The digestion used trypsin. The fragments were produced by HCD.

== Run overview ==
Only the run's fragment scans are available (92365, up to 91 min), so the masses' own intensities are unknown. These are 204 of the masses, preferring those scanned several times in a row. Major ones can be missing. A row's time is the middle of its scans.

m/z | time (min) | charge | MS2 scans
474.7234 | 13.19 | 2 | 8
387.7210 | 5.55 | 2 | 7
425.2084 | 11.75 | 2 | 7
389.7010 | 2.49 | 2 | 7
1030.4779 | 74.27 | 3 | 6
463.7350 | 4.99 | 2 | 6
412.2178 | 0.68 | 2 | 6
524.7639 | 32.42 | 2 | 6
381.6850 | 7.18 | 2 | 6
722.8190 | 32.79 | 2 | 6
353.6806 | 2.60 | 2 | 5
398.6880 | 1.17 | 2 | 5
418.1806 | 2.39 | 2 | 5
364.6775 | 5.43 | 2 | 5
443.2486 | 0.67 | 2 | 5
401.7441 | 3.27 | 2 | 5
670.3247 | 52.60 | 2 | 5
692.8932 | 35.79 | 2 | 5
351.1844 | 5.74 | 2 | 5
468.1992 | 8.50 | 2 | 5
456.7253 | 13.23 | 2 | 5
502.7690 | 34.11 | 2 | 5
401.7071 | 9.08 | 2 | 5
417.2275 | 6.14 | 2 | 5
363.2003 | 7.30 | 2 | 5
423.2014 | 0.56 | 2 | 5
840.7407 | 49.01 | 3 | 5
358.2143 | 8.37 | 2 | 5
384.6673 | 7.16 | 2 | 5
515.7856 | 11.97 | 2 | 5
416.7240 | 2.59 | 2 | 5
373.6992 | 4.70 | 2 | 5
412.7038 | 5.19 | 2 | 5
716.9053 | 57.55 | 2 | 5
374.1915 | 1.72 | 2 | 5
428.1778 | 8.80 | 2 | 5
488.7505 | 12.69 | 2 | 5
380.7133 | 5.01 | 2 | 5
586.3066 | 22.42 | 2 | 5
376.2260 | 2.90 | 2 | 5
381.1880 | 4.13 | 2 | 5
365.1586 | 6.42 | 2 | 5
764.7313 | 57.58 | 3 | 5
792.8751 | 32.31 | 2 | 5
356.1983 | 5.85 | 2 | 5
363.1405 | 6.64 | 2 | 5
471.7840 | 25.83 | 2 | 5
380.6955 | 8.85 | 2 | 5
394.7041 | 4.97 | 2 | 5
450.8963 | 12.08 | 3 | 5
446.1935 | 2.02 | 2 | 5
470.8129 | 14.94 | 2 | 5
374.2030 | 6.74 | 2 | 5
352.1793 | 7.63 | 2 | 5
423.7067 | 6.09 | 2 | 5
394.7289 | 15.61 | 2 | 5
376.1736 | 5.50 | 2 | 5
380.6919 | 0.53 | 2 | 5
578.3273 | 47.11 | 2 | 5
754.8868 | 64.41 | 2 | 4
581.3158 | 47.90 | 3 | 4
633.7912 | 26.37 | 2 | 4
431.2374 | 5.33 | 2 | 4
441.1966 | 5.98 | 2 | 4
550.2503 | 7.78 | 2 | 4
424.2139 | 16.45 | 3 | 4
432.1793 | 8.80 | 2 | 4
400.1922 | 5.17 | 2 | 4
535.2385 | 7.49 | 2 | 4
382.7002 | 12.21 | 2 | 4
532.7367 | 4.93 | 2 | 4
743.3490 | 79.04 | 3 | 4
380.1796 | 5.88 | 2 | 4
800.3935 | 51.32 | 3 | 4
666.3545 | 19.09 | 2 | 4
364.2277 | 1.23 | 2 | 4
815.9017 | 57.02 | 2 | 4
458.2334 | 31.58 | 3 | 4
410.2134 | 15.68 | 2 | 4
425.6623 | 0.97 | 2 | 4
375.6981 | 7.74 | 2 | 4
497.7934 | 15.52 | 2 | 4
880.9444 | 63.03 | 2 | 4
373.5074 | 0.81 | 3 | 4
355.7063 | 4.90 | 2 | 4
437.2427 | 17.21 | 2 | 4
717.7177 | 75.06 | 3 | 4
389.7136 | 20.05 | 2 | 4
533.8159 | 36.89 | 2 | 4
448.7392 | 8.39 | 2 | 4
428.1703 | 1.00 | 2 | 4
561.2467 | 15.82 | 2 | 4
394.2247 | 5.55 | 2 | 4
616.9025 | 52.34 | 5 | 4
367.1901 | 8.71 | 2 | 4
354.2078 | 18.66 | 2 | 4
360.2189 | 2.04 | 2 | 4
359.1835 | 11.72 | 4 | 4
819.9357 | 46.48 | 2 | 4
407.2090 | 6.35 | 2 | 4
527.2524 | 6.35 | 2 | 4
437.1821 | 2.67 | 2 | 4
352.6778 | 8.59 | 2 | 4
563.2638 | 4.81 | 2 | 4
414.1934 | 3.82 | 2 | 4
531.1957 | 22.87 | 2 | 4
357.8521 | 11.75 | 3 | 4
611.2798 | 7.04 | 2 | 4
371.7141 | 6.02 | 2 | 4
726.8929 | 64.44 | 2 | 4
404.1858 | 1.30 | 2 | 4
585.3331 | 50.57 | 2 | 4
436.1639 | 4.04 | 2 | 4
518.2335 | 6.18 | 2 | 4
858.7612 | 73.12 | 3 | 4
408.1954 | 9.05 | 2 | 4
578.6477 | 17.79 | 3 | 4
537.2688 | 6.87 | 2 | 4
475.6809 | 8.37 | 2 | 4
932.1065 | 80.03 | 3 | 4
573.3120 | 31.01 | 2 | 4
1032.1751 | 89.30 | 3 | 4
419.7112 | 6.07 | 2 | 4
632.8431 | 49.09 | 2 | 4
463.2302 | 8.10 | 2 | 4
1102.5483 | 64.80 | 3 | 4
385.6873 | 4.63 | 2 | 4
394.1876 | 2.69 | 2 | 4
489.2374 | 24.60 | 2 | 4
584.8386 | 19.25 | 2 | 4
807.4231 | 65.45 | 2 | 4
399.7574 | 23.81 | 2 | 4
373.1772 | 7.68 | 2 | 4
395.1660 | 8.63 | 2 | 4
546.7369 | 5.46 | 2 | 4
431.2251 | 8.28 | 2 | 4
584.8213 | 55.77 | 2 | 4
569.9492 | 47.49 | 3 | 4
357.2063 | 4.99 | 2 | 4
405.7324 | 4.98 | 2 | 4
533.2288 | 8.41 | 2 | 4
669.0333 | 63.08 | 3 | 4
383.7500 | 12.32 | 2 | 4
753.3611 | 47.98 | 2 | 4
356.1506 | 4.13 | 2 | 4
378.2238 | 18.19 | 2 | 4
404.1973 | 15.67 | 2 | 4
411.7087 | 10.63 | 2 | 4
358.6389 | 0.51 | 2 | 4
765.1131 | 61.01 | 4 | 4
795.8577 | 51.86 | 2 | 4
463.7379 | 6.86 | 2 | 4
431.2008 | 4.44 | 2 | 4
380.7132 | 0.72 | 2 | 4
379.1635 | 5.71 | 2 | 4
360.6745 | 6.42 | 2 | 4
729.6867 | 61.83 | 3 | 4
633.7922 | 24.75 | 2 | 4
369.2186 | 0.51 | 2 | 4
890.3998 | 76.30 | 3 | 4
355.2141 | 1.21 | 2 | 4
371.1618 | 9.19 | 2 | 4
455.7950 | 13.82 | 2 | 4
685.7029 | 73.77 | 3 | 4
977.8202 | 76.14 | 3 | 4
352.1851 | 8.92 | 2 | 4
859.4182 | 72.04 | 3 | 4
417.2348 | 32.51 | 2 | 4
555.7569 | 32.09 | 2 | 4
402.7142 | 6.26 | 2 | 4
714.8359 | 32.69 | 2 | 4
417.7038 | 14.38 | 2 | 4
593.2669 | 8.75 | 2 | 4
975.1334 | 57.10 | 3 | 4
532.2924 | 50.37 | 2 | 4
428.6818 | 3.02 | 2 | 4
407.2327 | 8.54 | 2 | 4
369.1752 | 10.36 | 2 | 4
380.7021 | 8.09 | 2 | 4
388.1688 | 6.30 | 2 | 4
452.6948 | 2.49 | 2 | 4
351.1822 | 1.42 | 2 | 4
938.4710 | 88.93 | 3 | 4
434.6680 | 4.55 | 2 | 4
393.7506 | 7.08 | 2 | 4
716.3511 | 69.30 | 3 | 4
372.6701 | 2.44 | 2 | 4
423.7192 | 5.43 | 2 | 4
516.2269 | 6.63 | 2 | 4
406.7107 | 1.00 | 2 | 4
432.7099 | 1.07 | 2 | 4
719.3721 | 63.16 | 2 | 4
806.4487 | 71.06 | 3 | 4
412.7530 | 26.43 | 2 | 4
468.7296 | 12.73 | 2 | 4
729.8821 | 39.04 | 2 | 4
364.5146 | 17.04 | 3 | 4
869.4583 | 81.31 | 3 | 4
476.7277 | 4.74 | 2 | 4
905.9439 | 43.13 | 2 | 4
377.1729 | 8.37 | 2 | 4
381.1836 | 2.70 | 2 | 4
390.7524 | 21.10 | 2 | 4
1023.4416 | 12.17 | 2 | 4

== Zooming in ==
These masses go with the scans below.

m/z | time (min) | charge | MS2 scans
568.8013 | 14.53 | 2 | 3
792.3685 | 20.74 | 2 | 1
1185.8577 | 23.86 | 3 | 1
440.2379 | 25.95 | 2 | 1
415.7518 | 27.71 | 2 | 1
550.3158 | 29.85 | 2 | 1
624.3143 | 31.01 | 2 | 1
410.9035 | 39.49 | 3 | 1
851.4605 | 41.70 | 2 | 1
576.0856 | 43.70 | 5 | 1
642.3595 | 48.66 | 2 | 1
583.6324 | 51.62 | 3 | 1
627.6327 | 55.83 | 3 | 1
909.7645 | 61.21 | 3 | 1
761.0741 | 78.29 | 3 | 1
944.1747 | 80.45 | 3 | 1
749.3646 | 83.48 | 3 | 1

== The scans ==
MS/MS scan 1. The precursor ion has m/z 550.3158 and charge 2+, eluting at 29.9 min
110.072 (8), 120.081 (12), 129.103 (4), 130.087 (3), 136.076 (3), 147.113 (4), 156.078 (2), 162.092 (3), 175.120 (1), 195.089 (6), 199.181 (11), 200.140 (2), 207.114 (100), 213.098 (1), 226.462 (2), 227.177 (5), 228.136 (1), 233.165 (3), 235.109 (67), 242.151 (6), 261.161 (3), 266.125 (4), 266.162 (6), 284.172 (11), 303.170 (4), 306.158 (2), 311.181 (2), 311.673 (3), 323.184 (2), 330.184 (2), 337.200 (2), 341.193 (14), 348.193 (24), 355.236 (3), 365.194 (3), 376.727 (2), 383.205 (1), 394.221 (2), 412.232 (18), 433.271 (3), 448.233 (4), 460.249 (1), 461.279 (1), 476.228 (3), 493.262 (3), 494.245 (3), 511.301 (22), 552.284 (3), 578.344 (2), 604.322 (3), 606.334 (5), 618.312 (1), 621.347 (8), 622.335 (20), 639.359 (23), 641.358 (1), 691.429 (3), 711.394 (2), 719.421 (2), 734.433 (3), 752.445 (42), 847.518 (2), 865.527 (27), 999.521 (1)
First choice: SFLLQVAGHK (99%)
Explained peaks: 207.11 (a2), 235.11 (b2), 752.45 (y7), 865.53 (y8), 348.19 (b3), 639.36 (y6), 511.30 (y5), 622.34 (y6-NH3), 412.23 (y4), 341.19 (y3), 120.08 (immonium F), 284.17 (y2), 199.18 (int LL-CO), 110.07 (immonium H), 195.09 (int GH), 266.16 (y2-H2O), 242.15 (int LQ), 227.18 (int LL), 147.11 (y1), 266.13 (int AGH), 129.10 (y1-H2O), 233.17 (int FL-CO), 355.24 (int LLQ), 433.27 (y8 2+), 130.09 (y1-NH3), 261.16 (int FL), 311.67 (y6-NH3 2+), 365.19 (int VAGH), 323.18 (y3-H2O), 394.22 (y4-H2O), 376.73 (y7 2+), 200.14 (int QV-CO), 330.18 (b3-H2O), 461.28 (b4), 228.14 (int QV)

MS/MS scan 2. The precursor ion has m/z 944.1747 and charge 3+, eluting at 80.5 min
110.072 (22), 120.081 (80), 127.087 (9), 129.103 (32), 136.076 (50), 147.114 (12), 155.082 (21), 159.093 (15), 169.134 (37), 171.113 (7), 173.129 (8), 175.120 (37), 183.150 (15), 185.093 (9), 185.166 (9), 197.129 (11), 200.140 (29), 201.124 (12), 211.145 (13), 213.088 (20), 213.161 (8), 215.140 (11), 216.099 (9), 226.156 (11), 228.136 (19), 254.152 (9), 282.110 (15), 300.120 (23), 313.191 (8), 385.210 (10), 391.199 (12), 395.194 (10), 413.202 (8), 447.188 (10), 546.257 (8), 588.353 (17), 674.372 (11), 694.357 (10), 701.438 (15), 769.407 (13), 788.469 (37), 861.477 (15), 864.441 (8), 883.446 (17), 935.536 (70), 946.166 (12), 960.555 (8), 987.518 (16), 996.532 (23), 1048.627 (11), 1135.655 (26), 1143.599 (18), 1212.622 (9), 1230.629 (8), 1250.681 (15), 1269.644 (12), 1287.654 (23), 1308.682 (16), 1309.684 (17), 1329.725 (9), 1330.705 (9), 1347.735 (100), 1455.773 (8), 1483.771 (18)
First choice: NLYLQHNLFSGPVPDSIFSLSNLVR (90%)
Explained peaks: 1347.74 (y12), 120.08 (immonium F), 935.54 (y8), 136.08 (immonium Y), 169.13 (int PV-CO), 175.12 (y1), 788.47 (y7), 200.14 (a2), 1135.66 (y10), 300.12 (int PDS), 1287.65 (b11), 996.53 (b8), 110.07 (immonium H), 155.08 (int GP), 213.09 (int PD), 228.14 (b2), 1483.77 (b13), 1143.60 (b9), 588.35 (y5), 883.45 (b7), 1250.68 (y11), 282.11 (int PDS-H2O), 701.44 (y6), 769.41 (b6), 391.20 (b3), 1269.64 (b11-H2O), 201.12 (int SI), 674.37 (y12 2+), 1048.63 (y9), 197.13 (int PV), 385.21 (b6 2+), 185.09 (int PD-CO), 185.17 (int LV-CO), 127.09 (int GP-CO), 254.15 (int GPV), 1212.62 (b10-H2O), 1329.73 (y12-H2O), 1330.71 (y12-NH3), 213.16 (int LV), 1230.63 (b10), 173.13 (int SI-CO)

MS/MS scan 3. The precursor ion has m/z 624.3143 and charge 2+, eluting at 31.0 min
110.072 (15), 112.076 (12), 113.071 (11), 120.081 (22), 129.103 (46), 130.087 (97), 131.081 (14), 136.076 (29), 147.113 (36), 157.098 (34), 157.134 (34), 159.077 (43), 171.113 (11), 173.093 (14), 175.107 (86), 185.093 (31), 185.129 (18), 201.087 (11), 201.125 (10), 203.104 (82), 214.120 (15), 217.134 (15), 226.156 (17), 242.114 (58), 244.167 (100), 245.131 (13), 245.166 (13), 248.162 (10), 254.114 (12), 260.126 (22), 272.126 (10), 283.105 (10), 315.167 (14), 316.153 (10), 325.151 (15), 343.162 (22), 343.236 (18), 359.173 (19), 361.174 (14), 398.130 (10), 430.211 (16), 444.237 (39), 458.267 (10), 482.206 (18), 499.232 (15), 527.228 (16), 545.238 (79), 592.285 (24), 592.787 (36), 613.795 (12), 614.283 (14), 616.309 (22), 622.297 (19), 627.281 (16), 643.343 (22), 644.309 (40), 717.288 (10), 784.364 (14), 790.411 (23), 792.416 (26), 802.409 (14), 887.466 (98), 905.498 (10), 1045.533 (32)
First choice: TTGTPFNADVPK (99%)
Explained peaks: 244.17 (y2), 887.47 (y8), 130.09 (y1-NH3), 175.11 (a2), 203.10 (b2), 545.24 (int PFNAD), 242.11 (b3-H2O), 129.10 (y1-H2O), 159.08 (int TG), 644.31 (int PFNADV), 444.24 (y8 2+), 147.11 (y1), 1045.53 (y10), 185.09 (b2-H2O), 790.41 (y7), 260.13 (b3), 343.16 (b4-H2O), 643.34 (y6), 120.08 (immonium F), 359.17 (int PFN), 343.24 (y3), 226.16 (y2-H2O), 430.21 (int PFNA), 217.13 (int PF-CO), 131.08 (int TG-CO), 361.17 (b4), 245.13 (int PF), 458.27 (y4)

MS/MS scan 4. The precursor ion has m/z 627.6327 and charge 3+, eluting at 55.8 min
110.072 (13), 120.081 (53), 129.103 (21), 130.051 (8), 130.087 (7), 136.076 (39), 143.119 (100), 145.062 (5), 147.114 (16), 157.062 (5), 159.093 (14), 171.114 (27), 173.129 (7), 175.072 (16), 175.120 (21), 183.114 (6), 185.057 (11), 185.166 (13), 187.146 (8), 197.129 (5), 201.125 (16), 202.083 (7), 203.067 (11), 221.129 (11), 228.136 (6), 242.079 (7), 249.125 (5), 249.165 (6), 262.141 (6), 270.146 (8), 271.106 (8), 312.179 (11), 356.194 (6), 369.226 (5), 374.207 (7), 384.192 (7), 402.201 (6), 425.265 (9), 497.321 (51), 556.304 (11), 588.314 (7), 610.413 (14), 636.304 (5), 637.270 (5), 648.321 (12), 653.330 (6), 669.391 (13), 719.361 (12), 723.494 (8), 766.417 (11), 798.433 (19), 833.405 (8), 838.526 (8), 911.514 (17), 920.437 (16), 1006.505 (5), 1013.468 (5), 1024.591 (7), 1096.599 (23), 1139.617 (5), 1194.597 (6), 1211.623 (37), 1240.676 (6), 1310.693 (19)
First choice: DSGSMYTDWDILPPRK (99%)
Explained peaks: 497.32 (y4), 136.08 (immonium Y), 129.10 (y1-H2O), 175.07 (a2), 147.11 (y1), 610.41 (y5), 159.09 (immonium W), 185.06 (b2-H2O), 203.07 (b2), 723.49 (y6), 838.53 (y7), 130.09 (y1-NH3), 1024.59 (y8), 242.08 (b3-H2O), 1240.68 (y10), 249.17 (y4 2+), 1139.62 (y9)
Another precursor seems to contribute: AVGGSSLVDGQLELMLHR, 3+, precursor 628.00. Ions: 171.11 (b2), 175.12 (y1), 228.14 (b3), 312.18 (y2), 425.27 (y3), 556.30 (y4), 669.39 (y5), 798.43 (y6), 911.51 (y7), 1096.60 (y9), 1211.62 (y10), 1310.69 (y11)

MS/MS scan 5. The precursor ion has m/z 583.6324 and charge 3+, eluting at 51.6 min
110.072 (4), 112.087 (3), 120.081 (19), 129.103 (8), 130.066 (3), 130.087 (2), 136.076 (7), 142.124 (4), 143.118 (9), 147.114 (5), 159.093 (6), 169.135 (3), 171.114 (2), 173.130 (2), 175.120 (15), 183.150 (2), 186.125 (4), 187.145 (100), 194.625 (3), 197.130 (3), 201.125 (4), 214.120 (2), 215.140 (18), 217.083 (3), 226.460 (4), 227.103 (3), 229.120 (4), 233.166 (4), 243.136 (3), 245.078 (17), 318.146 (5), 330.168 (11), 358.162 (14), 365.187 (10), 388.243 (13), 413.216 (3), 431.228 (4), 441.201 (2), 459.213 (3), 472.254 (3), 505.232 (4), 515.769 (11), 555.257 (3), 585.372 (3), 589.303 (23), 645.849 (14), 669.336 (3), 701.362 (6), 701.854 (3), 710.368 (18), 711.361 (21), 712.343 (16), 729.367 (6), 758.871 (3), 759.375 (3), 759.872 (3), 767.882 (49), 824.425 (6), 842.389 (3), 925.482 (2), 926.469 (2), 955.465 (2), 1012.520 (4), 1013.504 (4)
First choice: no reliable match

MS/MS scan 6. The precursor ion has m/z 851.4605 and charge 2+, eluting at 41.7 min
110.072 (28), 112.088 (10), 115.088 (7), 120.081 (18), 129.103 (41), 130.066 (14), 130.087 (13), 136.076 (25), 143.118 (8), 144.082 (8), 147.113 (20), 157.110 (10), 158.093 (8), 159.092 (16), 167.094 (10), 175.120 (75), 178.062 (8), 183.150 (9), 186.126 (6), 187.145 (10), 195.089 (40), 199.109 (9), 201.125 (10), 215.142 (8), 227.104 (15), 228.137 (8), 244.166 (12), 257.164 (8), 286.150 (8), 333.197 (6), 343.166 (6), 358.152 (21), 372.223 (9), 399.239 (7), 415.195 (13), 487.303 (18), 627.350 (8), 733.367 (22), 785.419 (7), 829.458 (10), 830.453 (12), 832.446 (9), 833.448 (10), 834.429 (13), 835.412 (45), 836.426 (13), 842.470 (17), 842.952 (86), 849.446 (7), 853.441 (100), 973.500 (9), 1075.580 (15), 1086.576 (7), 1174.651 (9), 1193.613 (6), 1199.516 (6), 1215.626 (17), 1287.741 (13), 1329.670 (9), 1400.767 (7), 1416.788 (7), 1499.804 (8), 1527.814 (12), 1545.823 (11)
First choice: REELVSASTIENVVR (99%)
Explained peaks: 842.95 (p-NH3 2+), 175.12 (y1), 487.30 (y4), 842.47 (p-H2O 2+), 1215.63 (b11), 1075.58 (y10), 415.20 (b3), 1287.74 (y12), 1527.81 (b14), 1545.82 (y14), 112.09 (immonium R-NH3), 157.11 (y1-H2O), 1329.67 (b12), 973.50 (b9), 1174.65 (y11), 158.09 (y1-NH3), 627.35 (b5), 257.16 (y2-NH3), 286.15 (b2), 1086.58 (b10), 785.42 (b7), 1416.79 (y13), 343.17 (int ENV)

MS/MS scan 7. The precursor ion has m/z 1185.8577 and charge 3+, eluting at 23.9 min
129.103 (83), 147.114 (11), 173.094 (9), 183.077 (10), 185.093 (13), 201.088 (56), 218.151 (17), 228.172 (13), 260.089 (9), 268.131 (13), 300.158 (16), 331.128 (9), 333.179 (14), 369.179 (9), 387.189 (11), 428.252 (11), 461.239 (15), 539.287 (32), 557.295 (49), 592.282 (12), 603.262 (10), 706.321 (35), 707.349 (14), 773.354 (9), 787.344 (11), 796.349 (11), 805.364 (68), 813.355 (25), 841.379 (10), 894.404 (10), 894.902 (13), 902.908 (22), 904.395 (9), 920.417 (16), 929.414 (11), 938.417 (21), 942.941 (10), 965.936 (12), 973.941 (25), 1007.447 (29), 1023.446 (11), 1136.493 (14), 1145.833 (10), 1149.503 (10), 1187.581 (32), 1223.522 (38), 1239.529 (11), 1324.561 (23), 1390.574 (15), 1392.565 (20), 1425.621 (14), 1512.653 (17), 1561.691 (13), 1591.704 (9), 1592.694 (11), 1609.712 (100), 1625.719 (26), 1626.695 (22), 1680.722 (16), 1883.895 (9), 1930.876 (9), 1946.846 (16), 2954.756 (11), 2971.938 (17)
First choice: EAVKEPAKM[+15.9949]ETDEASGDAAAP[+15.9949]TTSESDVNMQDAK (99%)
Explained peaks: 1609.71 (y15), 129.10 (y1-H2O), 805.36 (y15 2+), 201.09 (b2), 557.30 (b5), 1223.52 (y11), 706.32 (y6), 539.29 (b5-H2O), 1007.45 (y9), 973.94 (b19 2+), 1324.56 (y12), 902.91 (b17 2+), 938.42 (b18 2+), 218.15 (y2), 920.42 (y8), 300.16 (b3), 1680.72 (y16), 1946.85 (b19), 461.24 (y4), 1425.62 (y13), 1136.49 (y10), 333.18 (y3), 185.09 (int AP[+15.9949]), 228.17 (int VK), 592.28 (y5), 796.35 (y15-H2O 2+), 929.41 (b18-H2O 2+), 1592.69 (y15-NH3), 147.11 (y1), 387.19 (int AP[+15.9949]TT), 428.25 (b4), 603.26 (y11-H2O 2+), 183.08 (b2-H2O), 773.35 (b14 2+), 260.09 (int SGD), 331.13 (int ASGD), 173.09 (a2), 1591.70 (y15-H2O)

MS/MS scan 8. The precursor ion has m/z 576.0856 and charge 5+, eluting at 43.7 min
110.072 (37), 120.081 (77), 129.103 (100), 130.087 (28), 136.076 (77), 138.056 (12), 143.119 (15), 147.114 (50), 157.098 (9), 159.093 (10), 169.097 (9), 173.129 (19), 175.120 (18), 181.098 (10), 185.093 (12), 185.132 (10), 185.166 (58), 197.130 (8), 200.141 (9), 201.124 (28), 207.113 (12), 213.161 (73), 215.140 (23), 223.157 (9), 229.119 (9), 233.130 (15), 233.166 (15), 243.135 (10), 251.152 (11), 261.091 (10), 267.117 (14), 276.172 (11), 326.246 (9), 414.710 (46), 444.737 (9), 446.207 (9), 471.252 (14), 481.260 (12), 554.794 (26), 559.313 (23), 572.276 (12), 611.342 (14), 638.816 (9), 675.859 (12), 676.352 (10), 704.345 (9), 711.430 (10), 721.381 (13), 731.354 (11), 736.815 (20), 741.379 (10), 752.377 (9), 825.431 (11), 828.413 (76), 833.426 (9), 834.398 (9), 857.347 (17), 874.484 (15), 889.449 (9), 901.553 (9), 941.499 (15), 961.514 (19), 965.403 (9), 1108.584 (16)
First choice: FKPAYNPYTEPSMEIFSYHEGLKK (90%)
Explained peaks: 129.10 (y1-H2O), 120.08 (immonium F), 136.08 (immonium Y), 147.11 (y1), 110.07 (immonium H), 130.09 (y1-NH3), 554.79 (y9 2+), 961.51 (y8), 1108.58 (y9), 874.48 (y7), 611.34 (y10 2+), 481.26 (y8 2+), 675.86 (y11 2+), 276.17 (b2), 741.38 (y12 2+), 833.43 (y14 2+), 446.21 (int PAYN), 704.35 (b6-NH3)

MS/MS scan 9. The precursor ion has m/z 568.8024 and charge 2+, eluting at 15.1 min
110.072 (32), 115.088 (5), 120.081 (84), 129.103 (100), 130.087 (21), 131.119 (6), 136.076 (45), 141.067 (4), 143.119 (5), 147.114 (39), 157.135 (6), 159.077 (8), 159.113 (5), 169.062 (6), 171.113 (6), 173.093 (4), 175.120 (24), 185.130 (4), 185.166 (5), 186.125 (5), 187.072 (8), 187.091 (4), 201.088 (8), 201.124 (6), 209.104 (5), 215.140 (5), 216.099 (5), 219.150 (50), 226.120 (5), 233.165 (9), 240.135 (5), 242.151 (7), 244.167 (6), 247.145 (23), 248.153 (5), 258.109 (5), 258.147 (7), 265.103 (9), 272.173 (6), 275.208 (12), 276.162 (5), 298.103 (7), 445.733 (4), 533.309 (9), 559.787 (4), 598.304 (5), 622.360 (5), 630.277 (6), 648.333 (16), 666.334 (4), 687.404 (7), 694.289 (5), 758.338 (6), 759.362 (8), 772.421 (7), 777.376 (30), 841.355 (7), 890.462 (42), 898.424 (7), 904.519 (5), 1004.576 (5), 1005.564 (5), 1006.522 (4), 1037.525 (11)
First choice: VFLEDNSGKK (99%)
Explained peaks: 129.10 (y1-H2O), 120.08 (immonium F), 219.15 (a2), 890.46 (y8), 147.11 (y1), 777.38 (y7), 247.15 (b2), 130.09 (y1-NH3), 648.33 (y6), 275.21 (y2), 1037.53 (y9), 533.31 (y5), 759.36 (y7-H2O), 186.13 (int GK), 445.73 (y8 2+)

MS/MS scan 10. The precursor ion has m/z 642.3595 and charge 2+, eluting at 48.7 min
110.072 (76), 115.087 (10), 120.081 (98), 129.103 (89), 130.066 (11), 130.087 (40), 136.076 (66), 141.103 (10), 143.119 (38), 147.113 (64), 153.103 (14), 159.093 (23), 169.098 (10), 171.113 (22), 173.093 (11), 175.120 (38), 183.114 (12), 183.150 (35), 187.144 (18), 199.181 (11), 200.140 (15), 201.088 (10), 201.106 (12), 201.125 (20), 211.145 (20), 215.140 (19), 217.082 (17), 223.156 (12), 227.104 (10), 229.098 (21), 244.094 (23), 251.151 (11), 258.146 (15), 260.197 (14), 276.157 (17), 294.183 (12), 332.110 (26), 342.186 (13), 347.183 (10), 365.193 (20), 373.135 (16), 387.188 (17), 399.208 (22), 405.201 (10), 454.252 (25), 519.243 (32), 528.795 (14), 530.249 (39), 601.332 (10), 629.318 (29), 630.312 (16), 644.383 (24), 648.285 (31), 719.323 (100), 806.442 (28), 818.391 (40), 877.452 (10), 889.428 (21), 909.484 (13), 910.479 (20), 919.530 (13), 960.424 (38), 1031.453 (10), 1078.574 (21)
First choice: NLHIGDGVAFLK (99%)
Explained peaks: 120.08 (immonium F), 129.10 (y1-H2O), 110.07 (immonium H), 147.11 (y1), 130.09 (y1-NH3), 806.44 (y8), 365.19 (b3), 200.14 (a2), 528.80 (y10 2+), 260.20 (y2), 919.53 (y9), 347.18 (b3-H2O), 877.45 (b9)

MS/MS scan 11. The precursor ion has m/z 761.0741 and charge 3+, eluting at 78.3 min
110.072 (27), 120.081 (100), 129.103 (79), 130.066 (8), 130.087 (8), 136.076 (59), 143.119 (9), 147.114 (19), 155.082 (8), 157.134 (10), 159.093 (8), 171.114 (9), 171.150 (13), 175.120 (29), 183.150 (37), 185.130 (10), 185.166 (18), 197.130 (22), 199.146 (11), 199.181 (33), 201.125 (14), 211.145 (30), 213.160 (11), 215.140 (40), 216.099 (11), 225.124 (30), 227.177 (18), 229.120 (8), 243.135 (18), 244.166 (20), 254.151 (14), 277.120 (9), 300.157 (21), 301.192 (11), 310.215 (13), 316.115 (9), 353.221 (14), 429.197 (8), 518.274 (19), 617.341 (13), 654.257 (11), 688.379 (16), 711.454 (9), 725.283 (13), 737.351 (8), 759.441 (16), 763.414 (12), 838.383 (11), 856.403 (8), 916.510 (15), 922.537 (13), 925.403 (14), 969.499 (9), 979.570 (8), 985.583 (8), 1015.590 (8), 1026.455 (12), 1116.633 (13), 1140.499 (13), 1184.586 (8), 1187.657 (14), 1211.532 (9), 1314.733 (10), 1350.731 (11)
First choice: ILEDAIFEYATVEEILEKR (85%) or something unlisted (15%)
Explained peaks: 120.08 (immonium F), 136.08 (immonium Y), 199.18 (a2), 175.12 (y1), 300.16 (int DAI), 227.18 (b2), 916.51 (y7), 1187.66 (y10), 1116.63 (y9), 1350.73 (y11), 316.12 (int EDA), 429.20 (int LEDA), 1015.59 (y8)

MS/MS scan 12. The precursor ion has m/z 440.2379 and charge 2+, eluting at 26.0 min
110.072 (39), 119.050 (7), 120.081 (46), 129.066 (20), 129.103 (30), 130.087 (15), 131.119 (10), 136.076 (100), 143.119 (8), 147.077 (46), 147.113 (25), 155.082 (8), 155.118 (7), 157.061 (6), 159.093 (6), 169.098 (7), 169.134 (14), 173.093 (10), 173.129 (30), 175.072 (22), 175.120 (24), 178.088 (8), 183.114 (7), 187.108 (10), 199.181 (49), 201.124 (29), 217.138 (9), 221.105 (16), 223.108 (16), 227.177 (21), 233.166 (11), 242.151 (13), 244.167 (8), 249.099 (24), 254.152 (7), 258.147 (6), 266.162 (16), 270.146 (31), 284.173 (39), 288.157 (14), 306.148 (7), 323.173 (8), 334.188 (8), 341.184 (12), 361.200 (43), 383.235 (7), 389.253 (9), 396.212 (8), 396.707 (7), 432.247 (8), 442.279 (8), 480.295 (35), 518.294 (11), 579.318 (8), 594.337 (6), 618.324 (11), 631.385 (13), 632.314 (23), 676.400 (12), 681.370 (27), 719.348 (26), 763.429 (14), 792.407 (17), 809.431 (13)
First choice: [-17.0265]-QHLELTR (45%) or something unlisted (55%)
Explained peaks: 110.07 (immonium H), 249.10 (b2), 175.12 (y1), 221.11 (a2), 631.39 (y5), 518.29 (y4), 389.25 (y3), 334.19 (a3)

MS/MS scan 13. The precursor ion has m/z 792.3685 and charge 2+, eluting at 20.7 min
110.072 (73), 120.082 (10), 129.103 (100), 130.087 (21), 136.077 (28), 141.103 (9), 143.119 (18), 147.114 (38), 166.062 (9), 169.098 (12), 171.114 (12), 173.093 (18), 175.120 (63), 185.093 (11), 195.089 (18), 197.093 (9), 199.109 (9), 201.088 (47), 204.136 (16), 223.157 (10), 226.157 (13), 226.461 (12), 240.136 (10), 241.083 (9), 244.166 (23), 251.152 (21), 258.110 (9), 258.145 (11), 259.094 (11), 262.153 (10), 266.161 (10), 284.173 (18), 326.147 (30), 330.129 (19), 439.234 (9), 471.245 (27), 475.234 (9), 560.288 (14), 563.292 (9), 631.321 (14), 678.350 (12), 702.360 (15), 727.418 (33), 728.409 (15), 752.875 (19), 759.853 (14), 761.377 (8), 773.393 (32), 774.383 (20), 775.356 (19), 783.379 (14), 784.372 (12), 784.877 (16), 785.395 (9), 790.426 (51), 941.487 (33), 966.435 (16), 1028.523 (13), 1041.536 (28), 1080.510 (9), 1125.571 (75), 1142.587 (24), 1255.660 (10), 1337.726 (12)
First choice: AEEEPSPAAAAAEGQR (99%)
Explained peaks: 1125.57 (y12), 175.12 (y1), 201.09 (b2), 941.49 (y10), 773.39 (y8), 471.25 (y10 2+), 330.13 (b3), 173.09 (a2), 702.36 (y7), 783.38 (p-H2O 2+), 631.32 (y6), 560.29 (y5), 1028.52 (y11), 240.14 (int PAA), 258.11 (int AEG), 563.29 (y12 2+)

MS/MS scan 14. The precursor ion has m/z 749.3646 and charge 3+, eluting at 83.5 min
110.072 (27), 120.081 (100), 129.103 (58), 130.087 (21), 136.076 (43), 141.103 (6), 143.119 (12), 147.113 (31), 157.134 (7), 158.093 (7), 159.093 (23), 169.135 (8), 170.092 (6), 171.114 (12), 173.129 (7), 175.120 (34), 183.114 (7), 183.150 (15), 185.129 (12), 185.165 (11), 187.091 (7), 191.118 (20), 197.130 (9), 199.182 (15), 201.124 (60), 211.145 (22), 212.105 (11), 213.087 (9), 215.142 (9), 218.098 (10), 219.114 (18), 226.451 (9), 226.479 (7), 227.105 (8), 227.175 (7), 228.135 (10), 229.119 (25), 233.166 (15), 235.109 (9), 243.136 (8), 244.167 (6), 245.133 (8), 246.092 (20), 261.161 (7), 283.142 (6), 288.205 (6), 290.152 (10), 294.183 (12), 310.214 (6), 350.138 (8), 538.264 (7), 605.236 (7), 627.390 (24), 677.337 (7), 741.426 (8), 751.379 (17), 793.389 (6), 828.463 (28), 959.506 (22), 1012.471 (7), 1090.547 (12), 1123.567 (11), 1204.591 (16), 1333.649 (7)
First choice: DIMNMPLVQNMMSNPEIIR (99%)
Explained peaks: 201.12 (a2), 175.12 (y1), 828.46 (y7), 229.12 (b2), 627.39 (y5), 959.51 (y8), 1204.59 (y10), 1090.55 (y9), 741.43 (y6), 158.09 (y1-NH3), 288.21 (y2), 310.21 (int PLV)

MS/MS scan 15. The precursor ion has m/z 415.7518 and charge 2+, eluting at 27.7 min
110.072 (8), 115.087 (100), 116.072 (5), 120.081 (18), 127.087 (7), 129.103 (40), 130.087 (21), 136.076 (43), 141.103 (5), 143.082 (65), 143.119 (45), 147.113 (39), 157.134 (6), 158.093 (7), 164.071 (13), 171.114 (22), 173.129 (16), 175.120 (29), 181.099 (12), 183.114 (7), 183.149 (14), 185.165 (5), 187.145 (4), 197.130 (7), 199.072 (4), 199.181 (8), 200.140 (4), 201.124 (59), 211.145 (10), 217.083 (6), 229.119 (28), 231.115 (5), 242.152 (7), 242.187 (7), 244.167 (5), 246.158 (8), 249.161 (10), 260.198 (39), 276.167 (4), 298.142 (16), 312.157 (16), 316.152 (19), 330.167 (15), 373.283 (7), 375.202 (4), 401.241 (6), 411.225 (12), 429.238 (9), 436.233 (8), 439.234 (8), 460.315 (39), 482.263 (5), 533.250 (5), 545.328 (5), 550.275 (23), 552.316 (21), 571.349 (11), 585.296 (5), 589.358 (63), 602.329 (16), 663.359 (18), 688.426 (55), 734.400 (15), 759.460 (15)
First choice: AAVESILK (99%)
Explained peaks: 115.09 (a2), 143.08 (b2), 589.36 (y5), 688.43 (y6), 129.10 (y1-H2O), 260.20 (y2), 460.32 (y4), 147.11 (y1), 130.09 (y1-NH3), 316.15 (int VES), 312.16 (int ESI-H2O), 298.14 (int VES-H2O), 759.46 (y7), 330.17 (int ESI), 571.35 (y5-H2O), 429.24 (int VESI), 242.15 (b3), 373.28 (y3), 242.19 (y2-H2O)

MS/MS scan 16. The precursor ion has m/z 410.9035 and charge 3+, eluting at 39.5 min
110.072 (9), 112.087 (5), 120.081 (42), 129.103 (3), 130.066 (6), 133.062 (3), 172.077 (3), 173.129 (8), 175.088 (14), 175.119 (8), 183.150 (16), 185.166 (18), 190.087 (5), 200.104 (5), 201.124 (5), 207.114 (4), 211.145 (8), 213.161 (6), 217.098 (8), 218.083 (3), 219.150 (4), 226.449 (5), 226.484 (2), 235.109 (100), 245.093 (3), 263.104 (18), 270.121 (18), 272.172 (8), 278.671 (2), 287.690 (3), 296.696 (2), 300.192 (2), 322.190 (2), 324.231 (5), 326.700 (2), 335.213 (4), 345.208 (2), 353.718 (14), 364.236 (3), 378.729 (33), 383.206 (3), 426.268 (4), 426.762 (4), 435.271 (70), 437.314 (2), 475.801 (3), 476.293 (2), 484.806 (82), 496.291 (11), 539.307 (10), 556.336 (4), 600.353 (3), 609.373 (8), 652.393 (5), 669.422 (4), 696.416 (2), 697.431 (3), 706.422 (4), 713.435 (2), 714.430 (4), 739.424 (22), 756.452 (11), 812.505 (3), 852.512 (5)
First choice: DFVLSIQRPR (99%)
Explained peaks: 235.11 (a2), 484.81 (y8 2+), 435.27 (y7 2+), 120.08 (immonium F), 378.73 (y6 2+), 739.42 (y6-NH3), 263.10 (b2), 185.17 (int VL-CO), 756.45 (y6), 539.31 (y4-NH3), 175.12 (y1), 272.17 (y2), 173.13 (int LS-CO), 213.16 (int VL), 201.12 (int LS), 652.39 (y5-NH3), 112.09 (immonium R-NH3), 852.51 (y7-NH3), 335.21 (y5 2+), 426.76 (y7-NH3 2+), 556.34 (y4), 426.27 (y7-H2O 2+), 669.42 (y5), 245.09 (b2-H2O), 475.80 (y8-H2O 2+), 326.70 (y5-NH3 2+), 476.29 (y8-NH3 2+), 300.19 (int VLS), 278.67 (y4 2+)

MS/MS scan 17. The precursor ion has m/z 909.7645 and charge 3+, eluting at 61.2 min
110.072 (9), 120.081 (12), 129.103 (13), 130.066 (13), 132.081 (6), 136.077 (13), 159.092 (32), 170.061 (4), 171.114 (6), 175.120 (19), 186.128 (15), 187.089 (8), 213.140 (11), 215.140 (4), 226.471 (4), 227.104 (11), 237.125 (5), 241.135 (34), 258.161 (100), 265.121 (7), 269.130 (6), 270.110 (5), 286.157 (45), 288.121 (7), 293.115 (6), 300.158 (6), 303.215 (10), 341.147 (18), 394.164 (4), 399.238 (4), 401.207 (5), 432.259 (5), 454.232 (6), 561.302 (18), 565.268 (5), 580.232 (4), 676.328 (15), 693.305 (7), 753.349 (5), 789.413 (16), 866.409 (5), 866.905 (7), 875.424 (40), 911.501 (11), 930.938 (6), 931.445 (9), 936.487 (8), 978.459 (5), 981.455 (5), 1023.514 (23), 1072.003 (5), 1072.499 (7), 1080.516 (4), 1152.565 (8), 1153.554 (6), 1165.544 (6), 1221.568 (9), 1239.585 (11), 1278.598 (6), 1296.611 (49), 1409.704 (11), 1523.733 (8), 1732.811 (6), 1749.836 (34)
First choice: WVLGETYEPENLGSESFLDEEKR (99%)
Explained peaks: 258.16 (a2), 1296.61 (y11), 286.16 (b2), 875.42 (y15 2+), 1749.84 (y15), 159.09 (immonium W), 1023.51 (y8), 175.12 (y1), 561.30 (y4), 341.15 (int PEN), 789.41 (y6), 676.33 (y5), 136.08 (immonium Y), 120.08 (immonium F), 1239.59 (y10), 1409.70 (y12), 227.10 (int EP), 303.22 (y2), 1221.57 (y21 2+), 931.45 (y16-H2O 2+ isotope), 936.49 (y7), 1152.57 (y9), 1523.73 (y13), 288.12 (int GET), 866.91 (y15-NH3 2+), 265.12 (int TY), 1072.50 (y18 2+ isotope), 171.11 (int LG), 293.12 (int YE), 454.23 (int PENL), 930.94 (y16-H2O 2+), 1278.60 (y11-H2O), 300.16 (int LGE), 1732.81 (y15-NH3), 237.13 (int TY-CO), 401.21 (int LGET), 432.26 (y3), 270.11 (int GET-H2O), 866.41 (y15-H2O 2+), 978.46 (b8), 1072.00 (y18 2+), 394.16 (int ETY), 399.24 (b3)

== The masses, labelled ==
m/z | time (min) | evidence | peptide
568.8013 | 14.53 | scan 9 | VFLEDNSGKK
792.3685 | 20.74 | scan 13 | AEEEPSPAAAAAEGQR
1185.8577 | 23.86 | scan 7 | EAVKEPAKM[+15.9949]ETDEASGDAAAP[+15.9949]TTSESDVNMQDAK
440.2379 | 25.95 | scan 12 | [-17.0265]-QHLELTR (only a guess)
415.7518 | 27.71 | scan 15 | AAVESILK
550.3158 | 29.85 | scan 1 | SFLLQVAGHK
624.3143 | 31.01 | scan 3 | TTGTPFNADVPK
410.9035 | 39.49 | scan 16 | DFVLSIQRPR
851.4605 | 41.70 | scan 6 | REELVSASTIENVVR
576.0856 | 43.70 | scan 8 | FKPAYNPYTEPSMEIFSYHEGLKK
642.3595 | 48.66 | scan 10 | NLHIGDGVAFLK
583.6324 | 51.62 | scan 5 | unknown
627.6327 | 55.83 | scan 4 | DSGSMYTDWDILPPRK
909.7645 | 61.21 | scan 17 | WVLGETYEPENLGSESFLDEEKR
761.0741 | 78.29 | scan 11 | ILEDAIFEYATVEEILEKR
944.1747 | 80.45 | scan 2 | NLYLQHNLFSGPVPDSIFSLSNLVR
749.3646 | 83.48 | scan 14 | DIMNMPLVQNMMSNPEIIR